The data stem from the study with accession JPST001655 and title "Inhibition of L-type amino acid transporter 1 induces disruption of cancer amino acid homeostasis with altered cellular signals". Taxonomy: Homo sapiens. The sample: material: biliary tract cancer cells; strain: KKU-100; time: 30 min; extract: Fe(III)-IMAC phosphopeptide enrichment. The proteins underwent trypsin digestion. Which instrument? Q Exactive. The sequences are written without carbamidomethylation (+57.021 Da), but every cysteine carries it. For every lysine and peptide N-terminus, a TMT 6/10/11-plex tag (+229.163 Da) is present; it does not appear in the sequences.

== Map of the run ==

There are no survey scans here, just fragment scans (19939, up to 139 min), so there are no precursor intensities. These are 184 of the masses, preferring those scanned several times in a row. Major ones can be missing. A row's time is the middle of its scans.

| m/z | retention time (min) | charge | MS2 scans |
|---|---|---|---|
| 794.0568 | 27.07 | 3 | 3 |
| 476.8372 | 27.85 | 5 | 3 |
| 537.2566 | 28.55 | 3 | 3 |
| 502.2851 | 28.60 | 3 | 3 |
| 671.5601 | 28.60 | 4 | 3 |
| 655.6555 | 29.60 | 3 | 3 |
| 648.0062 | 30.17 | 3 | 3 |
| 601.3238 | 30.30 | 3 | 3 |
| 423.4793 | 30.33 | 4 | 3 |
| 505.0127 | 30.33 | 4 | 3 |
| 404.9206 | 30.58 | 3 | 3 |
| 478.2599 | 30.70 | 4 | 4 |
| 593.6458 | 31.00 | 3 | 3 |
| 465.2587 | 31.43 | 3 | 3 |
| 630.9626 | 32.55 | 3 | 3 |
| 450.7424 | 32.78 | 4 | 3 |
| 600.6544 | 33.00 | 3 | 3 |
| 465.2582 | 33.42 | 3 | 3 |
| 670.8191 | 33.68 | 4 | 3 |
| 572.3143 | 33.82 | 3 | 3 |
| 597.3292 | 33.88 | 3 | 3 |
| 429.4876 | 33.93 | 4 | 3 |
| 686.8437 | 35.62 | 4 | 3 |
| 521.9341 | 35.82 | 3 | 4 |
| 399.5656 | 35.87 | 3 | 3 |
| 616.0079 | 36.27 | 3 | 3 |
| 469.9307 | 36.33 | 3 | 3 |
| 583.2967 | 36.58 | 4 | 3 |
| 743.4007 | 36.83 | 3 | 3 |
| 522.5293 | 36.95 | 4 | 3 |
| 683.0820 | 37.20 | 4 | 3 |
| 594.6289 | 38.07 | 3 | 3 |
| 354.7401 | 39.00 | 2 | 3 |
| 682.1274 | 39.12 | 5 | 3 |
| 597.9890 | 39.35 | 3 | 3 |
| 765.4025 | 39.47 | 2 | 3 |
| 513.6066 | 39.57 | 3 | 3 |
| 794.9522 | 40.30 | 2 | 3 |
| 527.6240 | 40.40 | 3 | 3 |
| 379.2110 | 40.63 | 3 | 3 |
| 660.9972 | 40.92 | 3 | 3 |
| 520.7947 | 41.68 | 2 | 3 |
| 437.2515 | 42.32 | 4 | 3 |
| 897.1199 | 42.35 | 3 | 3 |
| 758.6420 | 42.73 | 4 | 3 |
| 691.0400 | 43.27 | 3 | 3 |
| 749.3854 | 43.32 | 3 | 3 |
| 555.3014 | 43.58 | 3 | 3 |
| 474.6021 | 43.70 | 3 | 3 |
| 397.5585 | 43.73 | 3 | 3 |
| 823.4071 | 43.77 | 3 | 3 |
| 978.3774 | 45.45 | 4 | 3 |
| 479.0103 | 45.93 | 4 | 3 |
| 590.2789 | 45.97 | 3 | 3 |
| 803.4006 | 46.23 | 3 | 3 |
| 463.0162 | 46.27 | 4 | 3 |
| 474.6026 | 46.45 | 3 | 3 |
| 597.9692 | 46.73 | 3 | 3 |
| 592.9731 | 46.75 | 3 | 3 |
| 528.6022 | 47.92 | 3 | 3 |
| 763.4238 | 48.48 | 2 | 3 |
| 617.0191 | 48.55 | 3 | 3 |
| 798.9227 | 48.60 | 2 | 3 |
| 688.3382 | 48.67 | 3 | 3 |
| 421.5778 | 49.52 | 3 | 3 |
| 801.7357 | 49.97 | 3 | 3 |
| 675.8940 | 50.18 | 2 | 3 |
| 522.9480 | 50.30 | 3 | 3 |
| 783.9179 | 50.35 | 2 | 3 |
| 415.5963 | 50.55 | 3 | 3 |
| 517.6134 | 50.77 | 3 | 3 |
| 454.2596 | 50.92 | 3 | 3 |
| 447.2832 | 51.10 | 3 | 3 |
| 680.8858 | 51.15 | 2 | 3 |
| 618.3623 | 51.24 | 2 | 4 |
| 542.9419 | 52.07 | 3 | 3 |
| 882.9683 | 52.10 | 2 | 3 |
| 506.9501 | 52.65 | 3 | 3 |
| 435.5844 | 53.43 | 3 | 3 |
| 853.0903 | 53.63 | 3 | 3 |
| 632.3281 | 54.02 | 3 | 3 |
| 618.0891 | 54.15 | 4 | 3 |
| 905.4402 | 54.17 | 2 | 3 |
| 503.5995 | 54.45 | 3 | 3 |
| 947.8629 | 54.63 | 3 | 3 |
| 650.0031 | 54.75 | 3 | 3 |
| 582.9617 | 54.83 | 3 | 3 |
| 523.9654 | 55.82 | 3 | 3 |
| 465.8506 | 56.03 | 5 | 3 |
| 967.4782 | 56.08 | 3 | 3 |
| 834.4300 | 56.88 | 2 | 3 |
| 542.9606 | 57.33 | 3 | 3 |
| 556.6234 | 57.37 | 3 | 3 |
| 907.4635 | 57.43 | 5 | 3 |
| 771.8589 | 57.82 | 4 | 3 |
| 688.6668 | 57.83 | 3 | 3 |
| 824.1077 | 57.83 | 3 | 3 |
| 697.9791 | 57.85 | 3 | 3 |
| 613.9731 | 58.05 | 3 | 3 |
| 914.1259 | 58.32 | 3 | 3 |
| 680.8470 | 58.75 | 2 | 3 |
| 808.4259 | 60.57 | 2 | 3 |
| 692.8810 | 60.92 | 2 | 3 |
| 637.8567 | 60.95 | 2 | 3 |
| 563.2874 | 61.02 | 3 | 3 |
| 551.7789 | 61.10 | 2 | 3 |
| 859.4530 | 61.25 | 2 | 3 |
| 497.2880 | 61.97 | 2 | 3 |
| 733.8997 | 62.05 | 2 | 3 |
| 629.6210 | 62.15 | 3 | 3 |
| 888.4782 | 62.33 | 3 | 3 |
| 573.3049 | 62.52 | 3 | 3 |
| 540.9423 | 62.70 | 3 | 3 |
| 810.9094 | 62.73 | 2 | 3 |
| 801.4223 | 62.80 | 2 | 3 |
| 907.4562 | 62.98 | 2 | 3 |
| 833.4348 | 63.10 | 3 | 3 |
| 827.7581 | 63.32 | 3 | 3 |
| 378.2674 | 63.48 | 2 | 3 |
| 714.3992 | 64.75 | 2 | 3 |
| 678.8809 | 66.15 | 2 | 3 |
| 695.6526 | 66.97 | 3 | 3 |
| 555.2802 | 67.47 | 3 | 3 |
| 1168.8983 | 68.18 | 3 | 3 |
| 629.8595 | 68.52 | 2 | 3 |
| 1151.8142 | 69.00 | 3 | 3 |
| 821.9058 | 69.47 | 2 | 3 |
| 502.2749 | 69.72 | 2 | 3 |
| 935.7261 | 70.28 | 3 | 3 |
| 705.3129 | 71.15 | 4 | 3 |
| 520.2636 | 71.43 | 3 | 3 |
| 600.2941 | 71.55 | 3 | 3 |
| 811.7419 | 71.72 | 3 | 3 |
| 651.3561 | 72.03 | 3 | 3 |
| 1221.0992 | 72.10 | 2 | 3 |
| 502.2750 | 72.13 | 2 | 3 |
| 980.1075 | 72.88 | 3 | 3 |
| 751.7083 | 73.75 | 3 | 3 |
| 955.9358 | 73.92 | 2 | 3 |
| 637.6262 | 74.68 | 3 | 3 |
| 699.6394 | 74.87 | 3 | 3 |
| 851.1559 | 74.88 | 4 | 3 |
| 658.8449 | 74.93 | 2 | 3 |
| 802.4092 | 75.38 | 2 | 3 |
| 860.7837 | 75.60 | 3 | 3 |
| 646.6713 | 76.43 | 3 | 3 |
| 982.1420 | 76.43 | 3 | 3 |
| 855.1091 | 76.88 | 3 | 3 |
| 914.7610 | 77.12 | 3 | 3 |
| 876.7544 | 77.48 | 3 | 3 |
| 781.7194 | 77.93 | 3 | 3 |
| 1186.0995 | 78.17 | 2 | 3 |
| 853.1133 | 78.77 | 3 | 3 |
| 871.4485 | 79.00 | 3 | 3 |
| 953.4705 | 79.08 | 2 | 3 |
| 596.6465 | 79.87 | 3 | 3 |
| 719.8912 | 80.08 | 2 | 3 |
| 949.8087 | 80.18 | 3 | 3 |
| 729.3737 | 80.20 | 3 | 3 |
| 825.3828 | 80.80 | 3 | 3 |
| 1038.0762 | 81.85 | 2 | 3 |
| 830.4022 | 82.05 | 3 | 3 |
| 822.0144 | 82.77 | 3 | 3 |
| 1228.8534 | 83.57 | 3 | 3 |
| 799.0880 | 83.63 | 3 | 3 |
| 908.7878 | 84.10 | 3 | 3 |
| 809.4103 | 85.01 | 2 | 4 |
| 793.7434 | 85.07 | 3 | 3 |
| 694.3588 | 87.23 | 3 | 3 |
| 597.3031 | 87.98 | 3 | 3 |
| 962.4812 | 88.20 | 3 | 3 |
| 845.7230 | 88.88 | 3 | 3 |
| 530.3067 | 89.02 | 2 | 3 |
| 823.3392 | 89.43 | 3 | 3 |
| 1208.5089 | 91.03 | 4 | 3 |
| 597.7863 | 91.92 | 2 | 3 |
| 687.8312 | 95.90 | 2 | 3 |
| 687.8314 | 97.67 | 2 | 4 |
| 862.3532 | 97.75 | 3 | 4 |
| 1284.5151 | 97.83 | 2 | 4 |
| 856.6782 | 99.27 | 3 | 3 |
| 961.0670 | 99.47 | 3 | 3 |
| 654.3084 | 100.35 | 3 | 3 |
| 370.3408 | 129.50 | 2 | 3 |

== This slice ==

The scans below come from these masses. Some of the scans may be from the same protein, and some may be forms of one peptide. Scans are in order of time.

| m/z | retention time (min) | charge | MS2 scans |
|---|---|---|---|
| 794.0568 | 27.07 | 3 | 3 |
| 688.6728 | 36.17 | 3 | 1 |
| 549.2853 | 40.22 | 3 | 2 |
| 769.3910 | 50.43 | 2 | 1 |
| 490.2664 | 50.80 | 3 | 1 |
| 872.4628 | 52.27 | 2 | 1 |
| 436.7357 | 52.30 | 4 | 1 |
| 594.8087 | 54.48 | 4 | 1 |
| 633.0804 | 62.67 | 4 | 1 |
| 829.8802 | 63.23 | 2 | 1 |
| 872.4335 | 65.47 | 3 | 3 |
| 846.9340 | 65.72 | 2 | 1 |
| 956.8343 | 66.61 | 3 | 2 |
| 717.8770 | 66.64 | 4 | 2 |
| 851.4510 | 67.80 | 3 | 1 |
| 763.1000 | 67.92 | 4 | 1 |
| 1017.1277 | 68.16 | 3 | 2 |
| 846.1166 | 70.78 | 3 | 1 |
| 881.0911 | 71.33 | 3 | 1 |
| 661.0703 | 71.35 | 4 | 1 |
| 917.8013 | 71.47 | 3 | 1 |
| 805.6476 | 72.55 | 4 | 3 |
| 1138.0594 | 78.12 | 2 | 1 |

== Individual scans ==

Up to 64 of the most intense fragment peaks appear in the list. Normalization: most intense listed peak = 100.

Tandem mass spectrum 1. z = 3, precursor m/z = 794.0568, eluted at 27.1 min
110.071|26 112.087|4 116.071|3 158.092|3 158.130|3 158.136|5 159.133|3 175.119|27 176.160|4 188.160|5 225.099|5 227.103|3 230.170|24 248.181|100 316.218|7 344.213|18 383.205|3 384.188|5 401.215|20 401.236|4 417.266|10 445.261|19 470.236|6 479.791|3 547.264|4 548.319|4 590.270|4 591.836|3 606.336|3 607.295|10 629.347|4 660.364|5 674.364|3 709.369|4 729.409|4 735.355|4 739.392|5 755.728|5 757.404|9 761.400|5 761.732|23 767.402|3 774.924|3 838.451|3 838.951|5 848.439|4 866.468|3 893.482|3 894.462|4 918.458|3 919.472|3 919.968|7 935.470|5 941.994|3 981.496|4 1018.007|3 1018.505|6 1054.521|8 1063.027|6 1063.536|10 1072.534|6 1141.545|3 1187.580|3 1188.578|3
Peaks accounted for: none
Putative peptide: unassigned

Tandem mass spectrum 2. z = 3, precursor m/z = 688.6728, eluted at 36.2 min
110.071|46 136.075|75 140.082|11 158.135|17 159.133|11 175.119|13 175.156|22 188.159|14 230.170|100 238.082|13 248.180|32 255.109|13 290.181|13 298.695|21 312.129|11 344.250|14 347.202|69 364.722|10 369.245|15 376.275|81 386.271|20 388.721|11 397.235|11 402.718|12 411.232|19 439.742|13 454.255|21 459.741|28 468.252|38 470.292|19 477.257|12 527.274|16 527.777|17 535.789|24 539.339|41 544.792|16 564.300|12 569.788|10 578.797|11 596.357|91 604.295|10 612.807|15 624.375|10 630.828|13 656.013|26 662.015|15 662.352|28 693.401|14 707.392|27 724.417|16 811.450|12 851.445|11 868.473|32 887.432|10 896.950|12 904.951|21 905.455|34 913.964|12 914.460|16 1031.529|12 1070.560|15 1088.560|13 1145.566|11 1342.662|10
Peaks accounted for: imm. H at 110.071 | imm. Y at 136.075 | intact tag at 230.170 | b4-H3PO4++ at 347.202 | y1 at 376.275 | b1 at 386.271 | b5-H3PO4++ at 411.232 | b6-H3PO4++ at 439.742 | b7-H3PO4++ at 468.252 | b2-NH3 at 470.292 | y2 at 539.339 | y3 at 596.357 | b3 at 624.375 | p-H3PO4+++ at 656.013 | b4-H3PO4 at 693.401 | y4-NH3 at 707.392 | y4 at 724.417 | y5 at 811.450 | y6-NH3 at 851.445 | y6 at 868.473 | y7 at 1031.529 | y8-H2O at 1070.560 | y8 at 1088.560 | y9 at 1145.566 | y11-H3PO4 at 1342.662
Putative peptide: RTHS[Phospho]QGGYGSQGYK (confidence 0.99)
Protein: Phenylalanine--tRNA ligase alpha subunit (FARSA, Q9Y285)

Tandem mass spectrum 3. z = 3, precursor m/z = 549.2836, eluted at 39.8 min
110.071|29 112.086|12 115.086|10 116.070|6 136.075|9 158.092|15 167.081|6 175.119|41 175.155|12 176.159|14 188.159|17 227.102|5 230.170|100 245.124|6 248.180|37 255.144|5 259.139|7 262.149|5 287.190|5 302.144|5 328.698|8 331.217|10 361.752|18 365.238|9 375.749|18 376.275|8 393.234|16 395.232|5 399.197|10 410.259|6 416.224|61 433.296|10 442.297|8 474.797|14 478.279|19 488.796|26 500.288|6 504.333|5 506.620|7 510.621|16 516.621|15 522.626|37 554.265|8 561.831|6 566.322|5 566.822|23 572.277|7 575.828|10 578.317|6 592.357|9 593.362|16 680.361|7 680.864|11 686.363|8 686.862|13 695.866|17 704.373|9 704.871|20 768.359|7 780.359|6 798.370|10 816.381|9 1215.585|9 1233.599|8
Peaks accounted for: imm. R-NH3 at 112.086 | imm. Y at 136.075 | y1-NH3 at 158.092 | y1 at 175.119 | intact tag at 230.170 | y2-NH3 at 245.124 | y2 at 262.149 | y3-NH3 at 302.144 | a1 at 365.238 | b2++ at 375.749 | b1 at 393.234 | y4-NH3 at 399.197 | y4 at 416.224 | b4++ at 488.796 | p-H3PO4+++ at 516.621 | b6-H3PO4++ at 566.822 | y6-H3PO4 at 572.277 | y9-H3PO4++ at 578.317 | y8-H3PO4 at 798.370
Putative peptide: YKPESS[Phospho]PGSR (confidence 0.85); YKPES[Phospho]SPGSR (confidence 0.15)
The doubt is over which residue is modified.
Protein: ETS domain-containing transcription factor ERF (ERF, P50548) (or a close relative)

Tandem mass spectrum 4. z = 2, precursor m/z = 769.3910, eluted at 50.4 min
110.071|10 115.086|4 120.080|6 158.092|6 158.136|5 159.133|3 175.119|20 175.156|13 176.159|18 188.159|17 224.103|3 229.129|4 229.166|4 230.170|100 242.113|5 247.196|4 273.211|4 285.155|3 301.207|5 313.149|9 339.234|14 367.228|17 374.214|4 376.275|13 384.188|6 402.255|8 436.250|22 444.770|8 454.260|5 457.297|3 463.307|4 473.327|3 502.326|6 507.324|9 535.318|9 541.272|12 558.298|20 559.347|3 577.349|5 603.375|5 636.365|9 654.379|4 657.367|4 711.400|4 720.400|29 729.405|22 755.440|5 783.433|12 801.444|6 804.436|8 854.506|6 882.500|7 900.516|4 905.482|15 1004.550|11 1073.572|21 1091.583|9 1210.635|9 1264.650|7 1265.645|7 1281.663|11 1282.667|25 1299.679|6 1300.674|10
Peaks accounted for: imm. H at 110.071 | y1-NH3 at 158.092 | y1 at 175.119 | y2-NH3 at 229.129 | intact tag at 230.170 | a1 at 339.234 | b1 at 367.228 | y5 at 603.375 | b4-H2O at 636.365 | b4 at 654.379 | b5 at 711.400 | p-H3PO4++ at 720.400 | y7-H3PO4 at 729.405 | y11-H3PO4 at 1073.572
Putative peptide: HTVSGGS[Phospho]LLMAR (confidence 0.75); HTVS[Phospho]GGSLLMAR (confidence 0.10)
The doubt is over which residue is modified.
Protein: Roundabout homolog 4 (ROBO4, Q8WZ75)

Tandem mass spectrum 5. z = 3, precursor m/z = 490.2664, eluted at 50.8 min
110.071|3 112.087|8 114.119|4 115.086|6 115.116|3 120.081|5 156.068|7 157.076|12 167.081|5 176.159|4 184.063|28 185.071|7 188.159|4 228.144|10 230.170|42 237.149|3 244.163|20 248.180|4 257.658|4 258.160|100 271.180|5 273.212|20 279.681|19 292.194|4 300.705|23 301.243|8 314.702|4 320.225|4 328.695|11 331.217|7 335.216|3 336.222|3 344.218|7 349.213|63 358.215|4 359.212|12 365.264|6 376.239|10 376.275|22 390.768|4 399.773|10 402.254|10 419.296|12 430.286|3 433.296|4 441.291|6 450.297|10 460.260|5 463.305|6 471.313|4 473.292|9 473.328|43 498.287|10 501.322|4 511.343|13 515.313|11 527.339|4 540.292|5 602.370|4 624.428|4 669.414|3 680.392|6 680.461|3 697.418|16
Peaks accounted for: none
Putative peptide: not identified

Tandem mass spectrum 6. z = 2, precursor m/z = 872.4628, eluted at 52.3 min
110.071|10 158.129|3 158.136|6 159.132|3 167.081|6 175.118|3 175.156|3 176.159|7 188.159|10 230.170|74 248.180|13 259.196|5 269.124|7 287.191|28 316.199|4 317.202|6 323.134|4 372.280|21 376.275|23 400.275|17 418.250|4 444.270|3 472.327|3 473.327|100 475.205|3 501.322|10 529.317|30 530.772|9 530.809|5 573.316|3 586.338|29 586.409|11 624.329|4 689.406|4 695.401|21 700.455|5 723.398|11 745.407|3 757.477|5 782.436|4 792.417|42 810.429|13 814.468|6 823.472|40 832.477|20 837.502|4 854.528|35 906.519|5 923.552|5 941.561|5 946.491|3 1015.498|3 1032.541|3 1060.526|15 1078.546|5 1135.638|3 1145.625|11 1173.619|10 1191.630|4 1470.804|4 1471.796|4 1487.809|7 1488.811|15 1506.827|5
Peaks accounted for: imm. H at 110.071 | intact tag at 230.170 | a1 at 259.196 | int PGN at 269.124 | b1 at 287.191 | a2 at 372.280 | y1 at 376.275 | b2 at 400.275 | y2 at 473.327 | a3 at 501.322 | b3 at 529.317 | b9-H3PO4++ at 530.772 | y8-H3PO4++ at 530.809 | b4 at 586.338 | y3 at 586.409 | a5 at 695.401 | y4 at 700.455 | b5 at 723.398 | y5 at 757.477 | b6-H3PO4 at 792.417 | p-H3PO4++ at 823.472 | y6-NH3 at 837.502 | y6 at 854.528 | y7-H3PO4 at 923.552 | b8-H3PO4 at 946.491 | b9-H3PO4 at 1060.526 | b10-H3PO4 at 1173.619
Putative peptide: GIEGHS[Phospho]PGNLPK (confidence 0.99)
Protein: Zinc finger C2HC domain-containing protein 1A (ZC2HC1A, Q96GY0)

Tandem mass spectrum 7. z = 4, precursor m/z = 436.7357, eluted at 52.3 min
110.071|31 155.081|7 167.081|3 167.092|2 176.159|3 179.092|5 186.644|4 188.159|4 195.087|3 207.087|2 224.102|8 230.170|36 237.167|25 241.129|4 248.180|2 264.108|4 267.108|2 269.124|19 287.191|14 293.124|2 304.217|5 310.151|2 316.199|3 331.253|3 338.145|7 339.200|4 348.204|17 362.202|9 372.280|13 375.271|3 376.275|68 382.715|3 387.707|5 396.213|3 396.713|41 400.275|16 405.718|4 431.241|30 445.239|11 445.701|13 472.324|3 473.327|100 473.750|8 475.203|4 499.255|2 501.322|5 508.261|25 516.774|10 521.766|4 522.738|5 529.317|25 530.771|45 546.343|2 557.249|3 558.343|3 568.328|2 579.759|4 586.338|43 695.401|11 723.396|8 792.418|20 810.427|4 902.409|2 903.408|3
Same neutral mass as scan 6, at another charge and at about the same time. Shared peaks include that scan's b1, b2, b3, b4, b5, y1 and y2.
Peaks accounted for: imm. H at 110.071 | int PG at 155.081 | int GH-CO at 167.092 | int GH at 195.087 | intact tag at 230.170 | y2++ at 237.167 | int PGN at 269.124 | b1 at 287.191 | b5++ at 362.202 | a2 at 372.280 | y1 at 376.275 | b6-H3PO4++ at 396.713 | b2 at 400.275 | b7-H3PO4++ at 445.239 | b6++ at 445.701 | y2 at 473.327 | b8-H3PO4++ at 473.750 | a3 at 501.322 | b8++ at 522.738 | b3 at 529.317 | b9-H3PO4++ at 530.771 | a4 at 558.343 | b4-H2O at 568.328 | b9++ at 579.759 | b4 at 586.338 | a5 at 695.401 | b5 at 723.396 | b6-H3PO4 at 792.418
Putative peptide: GIEGHS[Phospho]PGNLPK (confidence 0.99)
Protein: Zinc finger C2HC domain-containing protein 1A (ZC2HC1A, Q96GY0)

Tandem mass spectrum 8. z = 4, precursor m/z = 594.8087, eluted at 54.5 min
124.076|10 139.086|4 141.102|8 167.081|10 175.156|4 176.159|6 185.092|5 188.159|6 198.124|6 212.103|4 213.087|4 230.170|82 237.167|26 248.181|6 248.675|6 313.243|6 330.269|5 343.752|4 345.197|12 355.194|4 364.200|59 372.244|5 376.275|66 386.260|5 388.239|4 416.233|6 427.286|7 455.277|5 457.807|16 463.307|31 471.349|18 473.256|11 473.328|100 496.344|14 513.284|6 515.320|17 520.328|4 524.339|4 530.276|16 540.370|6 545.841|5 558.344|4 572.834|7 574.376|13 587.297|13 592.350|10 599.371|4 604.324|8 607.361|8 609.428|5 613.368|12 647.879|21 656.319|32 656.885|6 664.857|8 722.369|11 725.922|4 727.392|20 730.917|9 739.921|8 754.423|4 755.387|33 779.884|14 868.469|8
Peaks accounted for: int SP-H2O at 167.081 | int SP at 185.092 | intact tag at 230.170 | y2++ at 237.167 | b1 at 345.197 | y1 at 376.275 | a2 at 388.239 | b2 at 416.233 | int LK at 471.349 | b3 at 473.256 | y2 at 473.328 | b4 at 530.276 | y3 at 574.376 | b5 at 587.297 | b9-H3PO4++ at 613.368 | b6-H3PO4 at 656.319 | b10-H3PO4++ at 656.885 | b7-H3PO4 at 755.387 | b8-H3PO4 at 868.469
Putative peptide: DAGGGS[Phospho]VLKSPS[Phospho]QTPK (confidence 0.70); DAGGGS[Phospho]VLKS[Phospho]PSQTPK (confidence 0.20)
The doubt is over which residue is modified.
Protein: Histamine H1 receptor (HRH1, P35367)

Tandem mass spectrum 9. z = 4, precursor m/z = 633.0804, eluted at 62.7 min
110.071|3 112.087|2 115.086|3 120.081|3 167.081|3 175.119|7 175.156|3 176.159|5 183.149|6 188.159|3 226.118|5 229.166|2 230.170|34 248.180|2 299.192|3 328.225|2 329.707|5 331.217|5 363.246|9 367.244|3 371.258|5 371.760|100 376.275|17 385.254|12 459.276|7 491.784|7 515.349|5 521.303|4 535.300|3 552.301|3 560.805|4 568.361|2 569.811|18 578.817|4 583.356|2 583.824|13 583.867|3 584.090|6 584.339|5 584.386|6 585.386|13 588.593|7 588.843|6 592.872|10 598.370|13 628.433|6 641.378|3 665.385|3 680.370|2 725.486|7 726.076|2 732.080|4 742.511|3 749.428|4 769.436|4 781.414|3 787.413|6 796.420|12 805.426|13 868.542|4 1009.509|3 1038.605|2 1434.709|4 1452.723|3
Peaks accounted for: imm. R-NH3 at 112.087 | int PQ at 226.118 | intact tag at 230.170 | b1 at 331.217 | y4-NH3++ at 363.246 | int PLR at 367.244 | y4++ at 371.760 | y1 at 376.275 | b2 at 459.276 | b7-H3PO4++ at 491.784 | y2-NH3 at 515.349 | b8-H3PO4++ at 535.300 | y8++ at 598.370 | y3-NH3 at 628.433 | b4-H3PO4 at 641.378 | y4-NH3 at 725.486 | y4 at 742.511 | b5-H3PO4 at 769.436
Putative peptide: TQLS[Phospho]QGRSS[Phospho]PQLDPLRK (confidence 0.90); TQLSQGRS[Phospho]S[Phospho]PQLDPLRK (confidence 0.05)
The doubt is over which residue is modified.
Protein: Protein LSM14 homolog A (LSM14A, Q8ND56)

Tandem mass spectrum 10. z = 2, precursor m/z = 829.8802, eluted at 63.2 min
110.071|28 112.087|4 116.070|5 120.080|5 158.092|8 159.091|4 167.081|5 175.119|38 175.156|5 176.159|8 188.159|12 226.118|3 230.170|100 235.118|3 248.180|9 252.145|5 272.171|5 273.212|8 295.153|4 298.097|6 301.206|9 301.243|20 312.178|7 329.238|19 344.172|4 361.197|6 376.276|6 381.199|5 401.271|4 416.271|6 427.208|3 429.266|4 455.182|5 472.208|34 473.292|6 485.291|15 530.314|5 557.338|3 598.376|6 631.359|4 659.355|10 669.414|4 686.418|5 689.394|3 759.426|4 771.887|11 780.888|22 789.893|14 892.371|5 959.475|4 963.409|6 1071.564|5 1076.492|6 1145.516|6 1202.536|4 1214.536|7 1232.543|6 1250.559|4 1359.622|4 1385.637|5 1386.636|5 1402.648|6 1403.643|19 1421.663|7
Peaks accounted for: imm. H at 110.071 | imm. R-NH3 at 112.087 | imm. F at 120.080 | y1-NH3 at 158.092 | y1 at 175.119 | intact tag at 230.170 | y2-NH3 at 295.153 | int CH at 298.097 | a1 at 301.243 | y2 at 312.178 | b1 at 329.238 | b2 at 416.271 | y3-NH3 at 455.182 | y3 at 472.208 | b3-H3PO4 at 485.291 | b4-H3PO4 at 598.376 | b5-H3PO4 at 669.414 | p-H3PO4++ at 780.888 | y7 at 892.371 | y8 at 963.409 | y9 at 1076.492 | y10-H3PO4 at 1145.516 | y11-H3PO4 at 1232.543
Putative peptide: VSS[Phospho]LAGFTDCHR (confidence 0.99)
Protein: Transient receptor potential cation channel subfamily M member 7 (TRPM7, Q96QT4)

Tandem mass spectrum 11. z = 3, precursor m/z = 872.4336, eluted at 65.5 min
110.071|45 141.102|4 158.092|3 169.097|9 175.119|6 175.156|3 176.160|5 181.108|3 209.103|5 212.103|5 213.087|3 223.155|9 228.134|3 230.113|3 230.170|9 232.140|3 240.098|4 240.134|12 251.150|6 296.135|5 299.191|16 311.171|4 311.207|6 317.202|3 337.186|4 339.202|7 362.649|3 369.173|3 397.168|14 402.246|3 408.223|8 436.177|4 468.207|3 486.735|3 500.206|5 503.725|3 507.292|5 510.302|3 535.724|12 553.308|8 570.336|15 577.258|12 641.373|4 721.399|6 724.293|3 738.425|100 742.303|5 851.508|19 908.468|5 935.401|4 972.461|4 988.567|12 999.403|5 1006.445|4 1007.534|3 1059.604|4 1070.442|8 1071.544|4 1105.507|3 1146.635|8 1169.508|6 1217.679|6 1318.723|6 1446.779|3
Peaks accounted for: imm. H at 110.071 | int PA-CO at 141.102 | y1-NH3 at 158.092 | int PA at 169.097 | y1 at 175.119 | int AH-CO at 181.108 | int AH at 209.103 | int QT-H2O at 212.103 | int HL-CO at 223.155 | int VQ at 228.134 | int QT at 230.113 | intact tag at 230.170 | y2 at 232.140 | int APA at 240.134 | int HL at 251.150 | int SAH at 296.135 | int APAA at 311.171 | int PAPA at 337.186 | int PAAV at 339.202 | a1 at 369.173 | b1 at 397.168 | y4 at 402.246 | int PAPAA at 408.223 | int PAPAAV at 507.292 | y6-NH3 at 553.308 | y6 at 570.336 | b3-H2O at 577.258 | y7 at 641.373 | y8-NH3 at 721.399 | b4-H2O at 724.293 | y8 at 738.425 | b4 at 742.303 | y9 at 851.508 | b6-CH4SO at 935.401 | b7-H3PO4 at 972.461 | y10 at 988.567 | b6 at 999.403 | b7-CH4SO at 1006.445 | y11 at 1059.604 | b7 at 1070.442 | b8-CH4SO at 1105.507 | y12 at 1146.635 | b8 at 1169.508 | y13 at 1217.679 | y14 at 1318.723 | y15 at 1446.779
Putative peptide: S[Phospho]PTM[Oxidation]EQAVQTASAHLPAPAAVGR (confidence 0.99)
Protein: Protein LSM14 homolog A (LSM14A, Q8ND56)

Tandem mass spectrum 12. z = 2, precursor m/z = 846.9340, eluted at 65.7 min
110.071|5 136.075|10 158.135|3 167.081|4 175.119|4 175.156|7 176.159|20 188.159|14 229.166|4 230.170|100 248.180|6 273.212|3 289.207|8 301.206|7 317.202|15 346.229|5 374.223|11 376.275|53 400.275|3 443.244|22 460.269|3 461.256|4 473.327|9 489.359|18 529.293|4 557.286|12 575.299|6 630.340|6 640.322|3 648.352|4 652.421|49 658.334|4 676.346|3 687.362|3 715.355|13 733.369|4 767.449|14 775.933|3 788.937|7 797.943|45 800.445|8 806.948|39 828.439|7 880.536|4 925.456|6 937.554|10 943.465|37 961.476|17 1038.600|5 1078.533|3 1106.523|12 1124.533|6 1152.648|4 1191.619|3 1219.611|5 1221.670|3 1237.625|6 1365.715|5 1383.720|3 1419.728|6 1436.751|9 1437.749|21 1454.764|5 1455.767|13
Peaks accounted for: imm. Y at 136.075 | intact tag at 230.170 | a1 at 289.207 | b1 at 317.202 | a2 at 346.229 | b2 at 374.223 | y1 at 376.275 | b3-H2O at 443.244 | b3 at 461.256 | y2 at 489.359 | b4-H2O at 557.286 | b4 at 575.299 | y3 at 652.421 | b5-H3PO4 at 658.334 | b6-H3PO4 at 715.355 | y4 at 767.449 | p-H3PO4++ at 797.943 | b7-H3PO4 at 828.439 | y5 at 880.536 | y6 at 937.554 | b8-H3PO4 at 943.465 | b9-H3PO4 at 1106.523 | b10-H3PO4 at 1219.611 | y9-H3PO4 at 1221.670
Putative peptide: SGSNT[Phospho]GLDYIK (confidence 0.50); SGS[Phospho]NTGLDYIK (confidence 0.45)
The doubt is over which residue is modified.
Protein: Histamine H1 receptor (HRH1, P35367)

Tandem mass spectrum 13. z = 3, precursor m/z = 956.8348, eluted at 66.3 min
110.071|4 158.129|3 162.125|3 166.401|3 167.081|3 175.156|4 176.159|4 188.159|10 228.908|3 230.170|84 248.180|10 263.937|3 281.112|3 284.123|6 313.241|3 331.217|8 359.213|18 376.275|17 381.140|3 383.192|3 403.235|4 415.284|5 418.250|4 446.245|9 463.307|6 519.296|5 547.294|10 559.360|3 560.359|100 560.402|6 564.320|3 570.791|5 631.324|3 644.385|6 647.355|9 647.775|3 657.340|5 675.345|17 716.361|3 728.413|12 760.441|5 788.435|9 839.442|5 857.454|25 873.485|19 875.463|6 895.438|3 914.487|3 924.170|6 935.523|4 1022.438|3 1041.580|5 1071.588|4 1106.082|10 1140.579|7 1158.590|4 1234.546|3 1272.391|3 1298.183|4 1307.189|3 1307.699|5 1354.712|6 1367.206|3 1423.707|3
Peaks accounted for: intact tag at 230.170 | int PAD at 284.123 | a1 at 331.217 | b1 at 359.213 | y1 at 376.275 | int GK at 415.284 | a2 at 418.250 | b2 at 446.245 | y2 at 463.307 | a3 at 519.296 | b3 at 547.294 | y3 at 560.359 | y8++ at 644.385 | a4 at 647.355 | b4-H2O at 657.340 | b4 at 675.345 | a5 at 760.441 | b5 at 788.435 | b6-H2O at 857.454 | y6 at 873.485 | b6 at 875.463 | p-H3PO4+++ at 924.170 | b17-H3PO4++ at 1106.082 | b9-H2O at 1140.579 | b9 at 1158.590 | b11-H3PO4 at 1354.712
Putative peptide: ESTQLSPADLT[Phospho]EGKPTDPSK (confidence 0.55); ESTQLS[Phospho]PADLTEGKPTDPSK (confidence 0.45)
The doubt is over which residue is modified.
Protein: RNA cytosine C(5)-methyltransferase NSUN2 (NSUN2, Q08J23)

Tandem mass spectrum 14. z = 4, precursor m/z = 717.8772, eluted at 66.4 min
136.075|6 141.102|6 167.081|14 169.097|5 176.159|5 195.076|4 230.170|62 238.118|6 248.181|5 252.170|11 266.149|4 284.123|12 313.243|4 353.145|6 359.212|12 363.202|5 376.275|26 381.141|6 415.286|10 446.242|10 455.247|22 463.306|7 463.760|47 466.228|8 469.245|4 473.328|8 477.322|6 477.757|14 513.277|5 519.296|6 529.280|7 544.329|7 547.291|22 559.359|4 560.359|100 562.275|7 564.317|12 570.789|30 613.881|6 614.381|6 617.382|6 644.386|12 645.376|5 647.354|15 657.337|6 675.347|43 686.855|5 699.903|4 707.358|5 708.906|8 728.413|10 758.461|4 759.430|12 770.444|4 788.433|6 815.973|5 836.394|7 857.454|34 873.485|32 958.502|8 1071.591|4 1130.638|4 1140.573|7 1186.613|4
Peaks accounted for: int PA-CO at 141.102 | int PA at 169.097 | intact tag at 230.170 | int PAD at 284.123 | b1 at 359.212 | y1 at 376.275 | int GK at 415.286 | b2 at 446.242 | y2 at 463.306 | a3 at 519.296 | b3-H2O at 529.280 | int EGK at 544.329 | b3 at 547.291 | y3 at 560.359 | y8++ at 644.386 | int TEGK at 645.376 | a4 at 647.354 | b4-H2O at 657.337 | b4 at 675.347 | y9-H2O++ at 699.903 | y9++ at 708.906 | y10++ at 759.430 | b5 at 788.433 | y11++ at 815.973 | b6-H3PO4 at 857.454 | y6 at 873.485 | b9-H3PO4 at 1140.573
Putative peptide: ESTQLS[Phospho]PADLTEGKPTDPSK (confidence 0.99)
Protein: RNA cytosine C(5)-methyltransferase NSUN2 (NSUN2, Q08J23)

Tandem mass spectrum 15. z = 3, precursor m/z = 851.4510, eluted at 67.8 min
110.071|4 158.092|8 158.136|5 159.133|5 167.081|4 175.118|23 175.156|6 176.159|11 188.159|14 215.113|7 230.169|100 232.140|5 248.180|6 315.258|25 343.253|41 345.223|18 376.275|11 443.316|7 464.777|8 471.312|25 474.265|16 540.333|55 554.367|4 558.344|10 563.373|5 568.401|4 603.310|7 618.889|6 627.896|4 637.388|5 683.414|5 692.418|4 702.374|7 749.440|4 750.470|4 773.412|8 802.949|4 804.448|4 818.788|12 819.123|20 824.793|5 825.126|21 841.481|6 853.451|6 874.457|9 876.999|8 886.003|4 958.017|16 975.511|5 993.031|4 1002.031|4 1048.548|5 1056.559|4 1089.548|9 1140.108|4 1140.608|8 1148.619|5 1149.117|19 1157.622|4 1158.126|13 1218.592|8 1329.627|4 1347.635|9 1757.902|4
Peaks accounted for: y1-NH3 at 158.092 | y1 at 175.118 | y2-NH3 at 215.113 | intact tag at 230.169 | y2 at 232.140 | a1 at 315.258 | b1 at 343.253 | y3 at 345.223 | a2 at 443.316 | b2 at 471.312 | y4 at 474.265 | b3-H3PO4 at 540.333 | b6-H3PO4++ at 554.367 | int PIK at 568.401 | y5 at 603.310 | b7-H3PO4++ at 618.889 | b4-H3PO4 at 637.388 | b8-H3PO4++ at 683.414 | y6 at 702.374 | b5-H3PO4 at 750.470 | y7 at 773.412 | p-H3PO4+++ at 818.788 | p-H3PO4+++ 13C at 819.123 | b11-H3PO4++ at 841.481 | y8 at 874.457 | b12-H3PO4++ at 876.999 | y15++ at 958.017 | y9 at 975.511 | y17-H3PO4++ at 1056.559 | y10 at 1089.548 | y11 at 1218.592 | y12-H2O at 1329.627 | y12 at 1347.635
Putative peptide: LQS[Phospho]PIKEENTTAVEEIGR (confidence 0.99)
Protein: MAP3K12-binding inhibitory protein 1 (MBIP, Q9NS73)

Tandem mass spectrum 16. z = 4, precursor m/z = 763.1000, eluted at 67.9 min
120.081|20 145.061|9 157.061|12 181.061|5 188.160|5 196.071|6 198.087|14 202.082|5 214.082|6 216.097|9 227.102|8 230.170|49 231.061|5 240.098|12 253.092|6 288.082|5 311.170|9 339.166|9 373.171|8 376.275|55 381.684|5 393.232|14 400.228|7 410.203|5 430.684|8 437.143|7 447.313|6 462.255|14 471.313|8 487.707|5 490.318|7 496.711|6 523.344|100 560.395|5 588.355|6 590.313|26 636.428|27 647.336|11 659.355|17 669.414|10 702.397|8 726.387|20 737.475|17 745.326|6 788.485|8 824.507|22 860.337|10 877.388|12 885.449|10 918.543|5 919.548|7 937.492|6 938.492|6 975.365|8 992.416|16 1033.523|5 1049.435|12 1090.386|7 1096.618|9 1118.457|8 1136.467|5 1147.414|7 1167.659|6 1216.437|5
Peaks accounted for: imm. F at 120.081 | int GS at 145.061 | int SQ-H2O at 198.087 | int SGG at 202.082 | int SQ at 216.097 | intact tag at 230.170 | int DD at 231.061 | int GDD at 288.082 | y1 at 376.275 | b1 at 393.232 | b2-H3PO4 at 462.255 | y2 at 523.344 | b3-H3PO4 at 590.313 | y3 at 636.428 | b4-H3PO4 at 647.336 | y4 at 737.475 | y5 at 824.507 | b5 at 860.337 | b6-H3PO4 at 877.388 | b6 at 975.365 | b7-H3PO4 at 992.416 | b8-H3PO4 at 1049.435 | b7 at 1090.386 | y8 at 1096.618 | b9-H3PO4 at 1136.467 | b8 at 1147.414 | y9 at 1167.659 | b9-H2O at 1216.437
Putative peptide: YS[Phospho]QGDDDGSSSSGGSSVAGSQSTLFK (confidence 0.99)
Protein: SUN domain-containing protein 2 (SUN2, Q9UH99)

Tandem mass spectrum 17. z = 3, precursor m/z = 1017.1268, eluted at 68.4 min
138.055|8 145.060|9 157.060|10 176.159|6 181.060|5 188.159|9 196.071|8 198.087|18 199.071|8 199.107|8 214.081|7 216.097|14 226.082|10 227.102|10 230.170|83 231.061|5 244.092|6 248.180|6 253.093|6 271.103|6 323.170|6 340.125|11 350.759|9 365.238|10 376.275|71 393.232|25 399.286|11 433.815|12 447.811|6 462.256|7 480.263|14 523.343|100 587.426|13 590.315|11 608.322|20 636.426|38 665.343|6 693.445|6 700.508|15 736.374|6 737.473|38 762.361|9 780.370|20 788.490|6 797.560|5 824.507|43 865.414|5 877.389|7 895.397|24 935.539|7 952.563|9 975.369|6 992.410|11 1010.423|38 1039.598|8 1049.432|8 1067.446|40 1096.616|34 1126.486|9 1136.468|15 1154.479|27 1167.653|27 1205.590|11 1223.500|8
Peaks accounted for: int GS at 145.060 | int SQ-H2O at 198.087 | int SQ at 216.097 | intact tag at 230.170 | int DD at 231.061 | a1 at 365.238 | y1 at 376.275 | b1 at 393.232 | b2-H2O at 462.256 | b2 at 480.263 | y2 at 523.343 | b3-H2O at 590.315 | b3 at 608.322 | y3 at 636.426 | b4 at 665.343 | y4 at 737.473 | b5-H2O at 762.361 | b5 at 780.370 | y5 at 824.507 | b6-H2O at 877.389 | b6 at 895.397 | y6-NH3 at 935.539 | y6 at 952.563 | b7-H2O at 992.410 | b7 at 1010.423 | y7 at 1039.598 | b8-H2O at 1049.432 | b8 at 1067.446 | y8 at 1096.616 | y21-H2O++ at 1126.486 | b9-H2O at 1136.468 | b9 at 1154.479 | y9 at 1167.653 | b10-H2O at 1223.500
Putative peptide: YSQGDDDGSSSS[Phospho]GGSSVAGSQSTLFK (confidence 0.20); YSQGDDDGSSS[Phospho]SGGSSVAGSQSTLFK (confidence 0.20); YSQGDDDGSS[Phospho]SSGGSSVAGSQSTLFK (confidence 0.20); YSQGDDDGSSSSGGS[Phospho]SVAGSQSTLFK (confidence 0.15)
The doubt is over which residue is modified.
Protein: SUN domain-containing protein 2 (SUN2, Q9UH99), if the peptide is right

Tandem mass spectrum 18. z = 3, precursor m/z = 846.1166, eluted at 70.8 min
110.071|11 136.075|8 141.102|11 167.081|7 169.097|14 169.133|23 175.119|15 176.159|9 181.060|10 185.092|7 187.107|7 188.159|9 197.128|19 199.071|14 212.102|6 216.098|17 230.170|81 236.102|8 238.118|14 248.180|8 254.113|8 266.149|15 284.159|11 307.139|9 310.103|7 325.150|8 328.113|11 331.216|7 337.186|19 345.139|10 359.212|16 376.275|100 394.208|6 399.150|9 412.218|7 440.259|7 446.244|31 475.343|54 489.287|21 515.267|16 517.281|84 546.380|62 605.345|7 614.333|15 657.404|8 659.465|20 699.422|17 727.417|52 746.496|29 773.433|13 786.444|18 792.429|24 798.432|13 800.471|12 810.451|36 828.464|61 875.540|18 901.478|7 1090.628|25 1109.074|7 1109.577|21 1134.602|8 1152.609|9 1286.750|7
Peaks accounted for: int AP-CO at 141.102 | int PS-H2O at 167.081 | int AP at 169.097 | int PV-CO at 169.133 | int PS at 185.092 | int VS at 187.107 | int PV at 197.128 | int SQ at 216.098 | intact tag at 230.170 | int PVS-H2O at 266.149 | int PVS at 284.159 | a1 at 331.216 | int SQE at 345.139 | b1 at 359.212 | y1 at 376.275 | int PVSQ at 412.218 | b2 at 446.244 | y2 at 475.343 | a3 at 489.287 | b3 at 517.281 | y3 at 546.380 | b4 at 614.333 | y4 at 659.465 | a5 at 699.422 | b5 at 727.417 | y5 at 746.496 | a6 at 800.471 | b6-H2O at 810.451 | b6 at 828.464 | y6 at 875.540 | y8 at 1090.628 | b10-H3PO4 at 1152.609 | y10 at 1286.750
Putative peptide: ESAPLTPSS[Phospho]APVSQESLAVK (confidence 0.50); ESAPLTPS[Phospho]SAPVSQESLAVK (confidence 0.45)
The doubt is over which residue is modified.
Protein: DmX-like protein 1 (DMXL1, Q9Y485)

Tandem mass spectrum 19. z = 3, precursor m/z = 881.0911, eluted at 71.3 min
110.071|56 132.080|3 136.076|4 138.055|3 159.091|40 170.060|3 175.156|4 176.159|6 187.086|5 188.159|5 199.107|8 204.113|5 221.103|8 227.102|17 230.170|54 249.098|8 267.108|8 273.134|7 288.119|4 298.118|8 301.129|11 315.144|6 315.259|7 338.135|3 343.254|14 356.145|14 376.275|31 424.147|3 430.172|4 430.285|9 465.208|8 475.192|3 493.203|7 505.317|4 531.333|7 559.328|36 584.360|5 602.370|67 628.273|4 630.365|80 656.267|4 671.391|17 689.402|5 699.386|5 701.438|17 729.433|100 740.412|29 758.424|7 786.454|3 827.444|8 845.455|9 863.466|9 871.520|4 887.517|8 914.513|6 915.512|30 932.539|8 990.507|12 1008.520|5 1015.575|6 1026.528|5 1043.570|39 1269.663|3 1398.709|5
Peaks accounted for: imm. H at 110.071 | imm. Y at 136.076 | imm. W at 159.091 | int PE-CO at 199.107 | int PE at 227.102 | intact tag at 230.170 | int EH-H2O at 249.098 | int EH at 267.108 | int HY-CO at 273.134 | int SEA at 288.119 | int HY at 301.129 | int WQ at 315.144 | a1 at 315.259 | int PEE-H2O at 338.135 | b1 at 343.254 | int PEE at 356.145 | y1 at 376.275 | int EHY at 430.172 | b2 at 430.285 | int PEEH at 493.203 | y2 at 505.317 | a3 at 531.333 | b3 at 559.328 | y3-H2O at 584.360 | y3 at 602.370 | b4 at 630.365 | int PEEHY at 656.267 | y4-H2O at 671.391 | y4 at 689.402 | a5 at 701.438 | b5 at 729.433 | y5-H3PO4 at 758.424 | y6-H3PO4 at 845.455 | a6 at 887.517 | b6 at 915.512 | y7-H3PO4 at 1008.520 | a7 at 1015.575 | b7 at 1043.570 | b9 at 1269.663 | b10 at 1398.709
Putative peptide: LSEAVWQPEEHYSS[Phospho]SPEK (confidence 0.55); LSEAVWQPEEHYSSS[Phospho]PEK (confidence 0.30); LSEAVWQPEEHYS[Phospho]SSPEK (confidence 0.15)
The doubt is over which residue is modified.
Protein: DmX-like protein 1 (DMXL1, Q9Y485)

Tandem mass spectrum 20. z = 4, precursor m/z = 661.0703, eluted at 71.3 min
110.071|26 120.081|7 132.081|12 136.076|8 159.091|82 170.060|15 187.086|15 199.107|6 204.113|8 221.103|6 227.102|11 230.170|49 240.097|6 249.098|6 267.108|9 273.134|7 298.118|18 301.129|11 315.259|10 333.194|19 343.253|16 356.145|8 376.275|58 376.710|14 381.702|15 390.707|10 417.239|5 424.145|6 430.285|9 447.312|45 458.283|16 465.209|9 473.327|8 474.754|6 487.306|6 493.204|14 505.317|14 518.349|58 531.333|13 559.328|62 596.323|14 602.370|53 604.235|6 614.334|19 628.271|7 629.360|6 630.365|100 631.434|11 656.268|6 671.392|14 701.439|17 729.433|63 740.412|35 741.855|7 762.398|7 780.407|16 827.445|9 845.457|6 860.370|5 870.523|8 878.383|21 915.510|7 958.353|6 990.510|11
Peaks accounted for: imm. H at 110.071 | imm. Y at 136.076 | imm. W at 159.091 | int PE-CO at 199.107 | int PE at 227.102 | intact tag at 230.170 | int EH-H2O at 249.098 | int EH at 267.108 | int HY-CO at 273.134 | int HY at 301.129 | a1 at 315.259 | b1 at 343.253 | int PEE at 356.145 | y1 at 376.275 | b2 at 430.285 | y2-H2O at 487.306 | int PEEH at 493.204 | y2 at 505.317 | a3 at 531.333 | b3 at 559.328 | y3 at 602.370 | b4 at 630.365 | int PEEHY at 656.268 | y4-H3PO4 at 671.392 | a5 at 701.439 | b5 at 729.433 | y6-H3PO4 at 845.457 | b6 at 915.510
Putative peptide: LSEAVWQPEEHYSSS[Phospho]PEK (confidence 0.85); LSEAVWQPEEHYS[Phospho]SSPEK (confidence 0.05); LSEAVWQPEEHYSS[Phospho]SPEK (confidence 0.05)
The doubt is over which residue is modified.
Protein: DmX-like protein 1 (DMXL1, Q9Y485)

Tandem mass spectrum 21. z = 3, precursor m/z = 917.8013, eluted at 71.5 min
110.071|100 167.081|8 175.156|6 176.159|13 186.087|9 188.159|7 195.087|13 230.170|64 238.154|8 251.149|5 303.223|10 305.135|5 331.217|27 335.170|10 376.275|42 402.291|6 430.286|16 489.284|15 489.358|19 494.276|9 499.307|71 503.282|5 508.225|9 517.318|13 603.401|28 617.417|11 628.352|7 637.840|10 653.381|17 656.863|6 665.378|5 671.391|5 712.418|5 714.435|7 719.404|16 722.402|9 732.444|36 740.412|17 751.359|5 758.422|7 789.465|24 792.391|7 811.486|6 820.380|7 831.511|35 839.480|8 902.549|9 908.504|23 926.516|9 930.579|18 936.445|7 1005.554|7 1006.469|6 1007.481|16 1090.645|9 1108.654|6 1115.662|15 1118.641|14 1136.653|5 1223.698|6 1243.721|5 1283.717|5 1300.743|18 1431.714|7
Peaks accounted for: imm. H at 110.071 | int GQ at 186.087 | int HG at 195.087 | intact tag at 230.170 | int IH at 251.149 | a1 at 303.223 | b1 at 331.217 | y1 at 376.275 | a2 at 402.291 | b2 at 430.286 | y2 at 489.358 | b3-H3PO4 at 499.307 | y3 at 603.401 | b5-H3PO4 at 653.381 | y4-H2O at 714.435 | y11++ at 719.404 | y4 at 732.444 | b6-H3PO4 at 740.412 | b5 at 751.359 | b6-H2O at 820.380 | y5 at 831.511 | b7-H3PO4 at 839.480 | y6 at 930.579 | y8 at 1115.662 | y9 at 1243.721 | y10-NH3 at 1283.717 | y10 at 1300.743
Putative peptide: TVS[Phospho]PGSVS[Phospho]PIHGQGQVVENLK (confidence 0.65); TVSPGS[Phospho]VS[Phospho]PIHGQGQVVENLK (confidence 0.35)
The doubt is over which residue is modified.
Protein: Intersectin-2 (ITSN2, Q9NZM3)

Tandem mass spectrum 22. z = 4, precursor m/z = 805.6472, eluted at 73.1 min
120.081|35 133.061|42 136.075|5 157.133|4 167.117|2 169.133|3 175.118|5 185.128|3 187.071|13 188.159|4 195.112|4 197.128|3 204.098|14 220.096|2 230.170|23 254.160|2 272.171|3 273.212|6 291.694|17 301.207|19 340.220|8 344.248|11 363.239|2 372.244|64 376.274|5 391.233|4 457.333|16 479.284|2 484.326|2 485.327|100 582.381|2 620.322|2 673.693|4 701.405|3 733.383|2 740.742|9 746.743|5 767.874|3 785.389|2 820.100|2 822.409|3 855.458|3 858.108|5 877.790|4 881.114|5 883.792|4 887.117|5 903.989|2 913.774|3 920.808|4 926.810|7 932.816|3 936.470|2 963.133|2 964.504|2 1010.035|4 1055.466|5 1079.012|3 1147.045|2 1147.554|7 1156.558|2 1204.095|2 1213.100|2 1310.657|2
Peaks accounted for: imm. F at 120.081 | y1 at 133.061 | imm. Y at 136.075 | int AI-CO at 157.133 | int PP-CO at 167.117 | int PV-CO at 169.133 | int AI at 185.128 | y2-NH3 at 187.071 | int PP at 195.112 | int PV at 197.128 | y2 at 204.098 | intact tag at 230.170 | int RP at 254.160 | a1 at 273.212 | b1 at 301.207 | a2 at 344.248 | b2 at 372.244 | int PPPV at 391.233 | a3 at 457.333 | b3 at 485.327 | b4 at 582.381
Putative peptide: AAIPPPVYEEQDRPRS[Phospho]PTGPSNSFLAN (confidence 0.30); AAIPPPVYEEQDRPRSPTGPSNS[Phospho]FLAN (confidence 0.10); AAIPPPVYEEQDRPRSPTGPS[Phospho]NSFLAN (confidence 0.10); AAIPPPVY[Phospho]EEQDRPRSPTGPSNSFLAN (confidence 0.05)
The doubt is over which residue is modified.
Protein: Splicing factor 45 (RBM17, Q96I25), if the peptide is right

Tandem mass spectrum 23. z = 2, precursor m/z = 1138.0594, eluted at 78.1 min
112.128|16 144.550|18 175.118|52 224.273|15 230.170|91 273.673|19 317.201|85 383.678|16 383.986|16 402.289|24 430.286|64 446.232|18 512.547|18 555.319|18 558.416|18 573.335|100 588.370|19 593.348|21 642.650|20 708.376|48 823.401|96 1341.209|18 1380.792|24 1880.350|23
Peaks accounted for: y1 at 175.118 | intact tag at 230.170 | b1 at 317.201 | a2 at 402.289 | b2 at 430.286 | y5-H2O at 555.319 | y5 at 573.335 | b3 at 593.348 | b4 at 708.376 | b5 at 823.401
Putative peptide: SIYDDISSPGLGST[Phospho]PLTSR (confidence 0.30); SIYDDISS[Phospho]PGLGSTPLTSR (confidence 0.25); SIYDDIS[Phospho]SPGLGSTPLTSR (confidence 0.25); SIYDDISSPGLGS[Phospho]TPLTSR (confidence 0.05)
The doubt is over which residue is modified.
Protein: Nucleoporin NUP35 (NUP35, Q8NFH5)

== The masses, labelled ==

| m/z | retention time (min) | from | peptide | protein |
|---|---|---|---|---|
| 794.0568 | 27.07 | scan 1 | unknown | - |
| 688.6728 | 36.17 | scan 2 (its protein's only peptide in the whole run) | RTHS[Phospho]QGGYGSQGYK | FARSA (rests on one peptide) |
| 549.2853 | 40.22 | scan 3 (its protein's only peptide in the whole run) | YKPESS[Phospho]PGSR (site uncertain) | ERF (or a close relative) (rests on one peptide) |
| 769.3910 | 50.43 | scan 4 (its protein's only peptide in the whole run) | HTVSGGS[Phospho]LLMAR (site uncertain) | ROBO4 (rests on one peptide) |
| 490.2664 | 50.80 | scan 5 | unknown | - |
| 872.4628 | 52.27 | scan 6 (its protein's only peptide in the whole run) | GIEGHS[Phospho]PGNLPK | ZC2HC1A (rests on one peptide) |
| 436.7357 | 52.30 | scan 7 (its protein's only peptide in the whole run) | GIEGHS[Phospho]PGNLPK | ZC2HC1A (rests on one peptide) |
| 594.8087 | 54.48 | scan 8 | DAGGGS[Phospho]VLKSPS[Phospho]QTPK (site uncertain) | HRH1 |
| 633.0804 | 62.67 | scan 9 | TQLS[Phospho]QGRSS[Phospho]PQLDPLRK (site uncertain) | LSM14A |
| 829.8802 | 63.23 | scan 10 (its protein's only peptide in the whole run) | VSS[Phospho]LAGFTDCHR | TRPM7 (rests on one peptide) |
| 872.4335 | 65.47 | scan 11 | S[Phospho]PTM[Oxidation]EQAVQTASAHLPAPAAVGR | LSM14A |
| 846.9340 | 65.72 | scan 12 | SGSNT[Phospho]GLDYIK (site uncertain) | HRH1 |
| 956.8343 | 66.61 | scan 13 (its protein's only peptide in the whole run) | ESTQLSPADLT[Phospho]EGKPTDPSK (site uncertain) | NSUN2 (rests on one peptide) |
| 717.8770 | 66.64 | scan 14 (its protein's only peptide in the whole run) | ESTQLS[Phospho]PADLTEGKPTDPSK | NSUN2 (rests on one peptide) |
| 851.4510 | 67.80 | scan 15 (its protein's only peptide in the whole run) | LQS[Phospho]PIKEENTTAVEEIGR | MBIP (rests on one peptide) |
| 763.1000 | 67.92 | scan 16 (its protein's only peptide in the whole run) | YS[Phospho]QGDDDGSSSSGGSSVAGSQSTLFK | SUN2 (rests on one peptide) |
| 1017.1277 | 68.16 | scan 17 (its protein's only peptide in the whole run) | YSQGDDDGSSSS[Phospho]GGSSVAGSQSTLFK (only a guess) | SUN2, if the peptide is right (rests on one peptide) |
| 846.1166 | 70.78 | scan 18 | ESAPLTPSS[Phospho]APVSQESLAVK (site uncertain) | DMXL1 |
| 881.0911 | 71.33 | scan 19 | LSEAVWQPEEHYSS[Phospho]SPEK (site uncertain) | DMXL1 |
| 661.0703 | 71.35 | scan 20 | LSEAVWQPEEHYSSS[Phospho]PEK (site uncertain) | DMXL1 |
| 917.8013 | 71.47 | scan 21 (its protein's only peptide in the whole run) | TVS[Phospho]PGSVS[Phospho]PIHGQGQVVENLK (site uncertain) | ITSN2 (rests on one peptide) |
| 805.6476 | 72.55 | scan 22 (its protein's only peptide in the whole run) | AAIPPPVYEEQDRPRS[Phospho]PTGPSNSFLAN (only a guess) | RBM17, if the peptide is right (rests on one peptide) |
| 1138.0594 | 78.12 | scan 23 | SIYDDISSPGLGST[Phospho]PLTSR (site uncertain) | NUP35 |

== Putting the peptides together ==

- Scans 8 and 12: 2 peptides of Histamine H1 receptor (HRH1, P35367). These scans cover residues 266-281 and 378-388 of its 487 residues.
- Scans 9 and 11: 2 peptides of Protein LSM14 homolog A (LSM14A, Q8ND56). These scans cover residues 175-214 of its 463 residues.
- Scans 18, 19 and 20: 2 peptides of DmX-like protein 1 (DMXL1, Q9Y485). These scans cover residues 904-921 and 2402-2421 of its 3027 residues.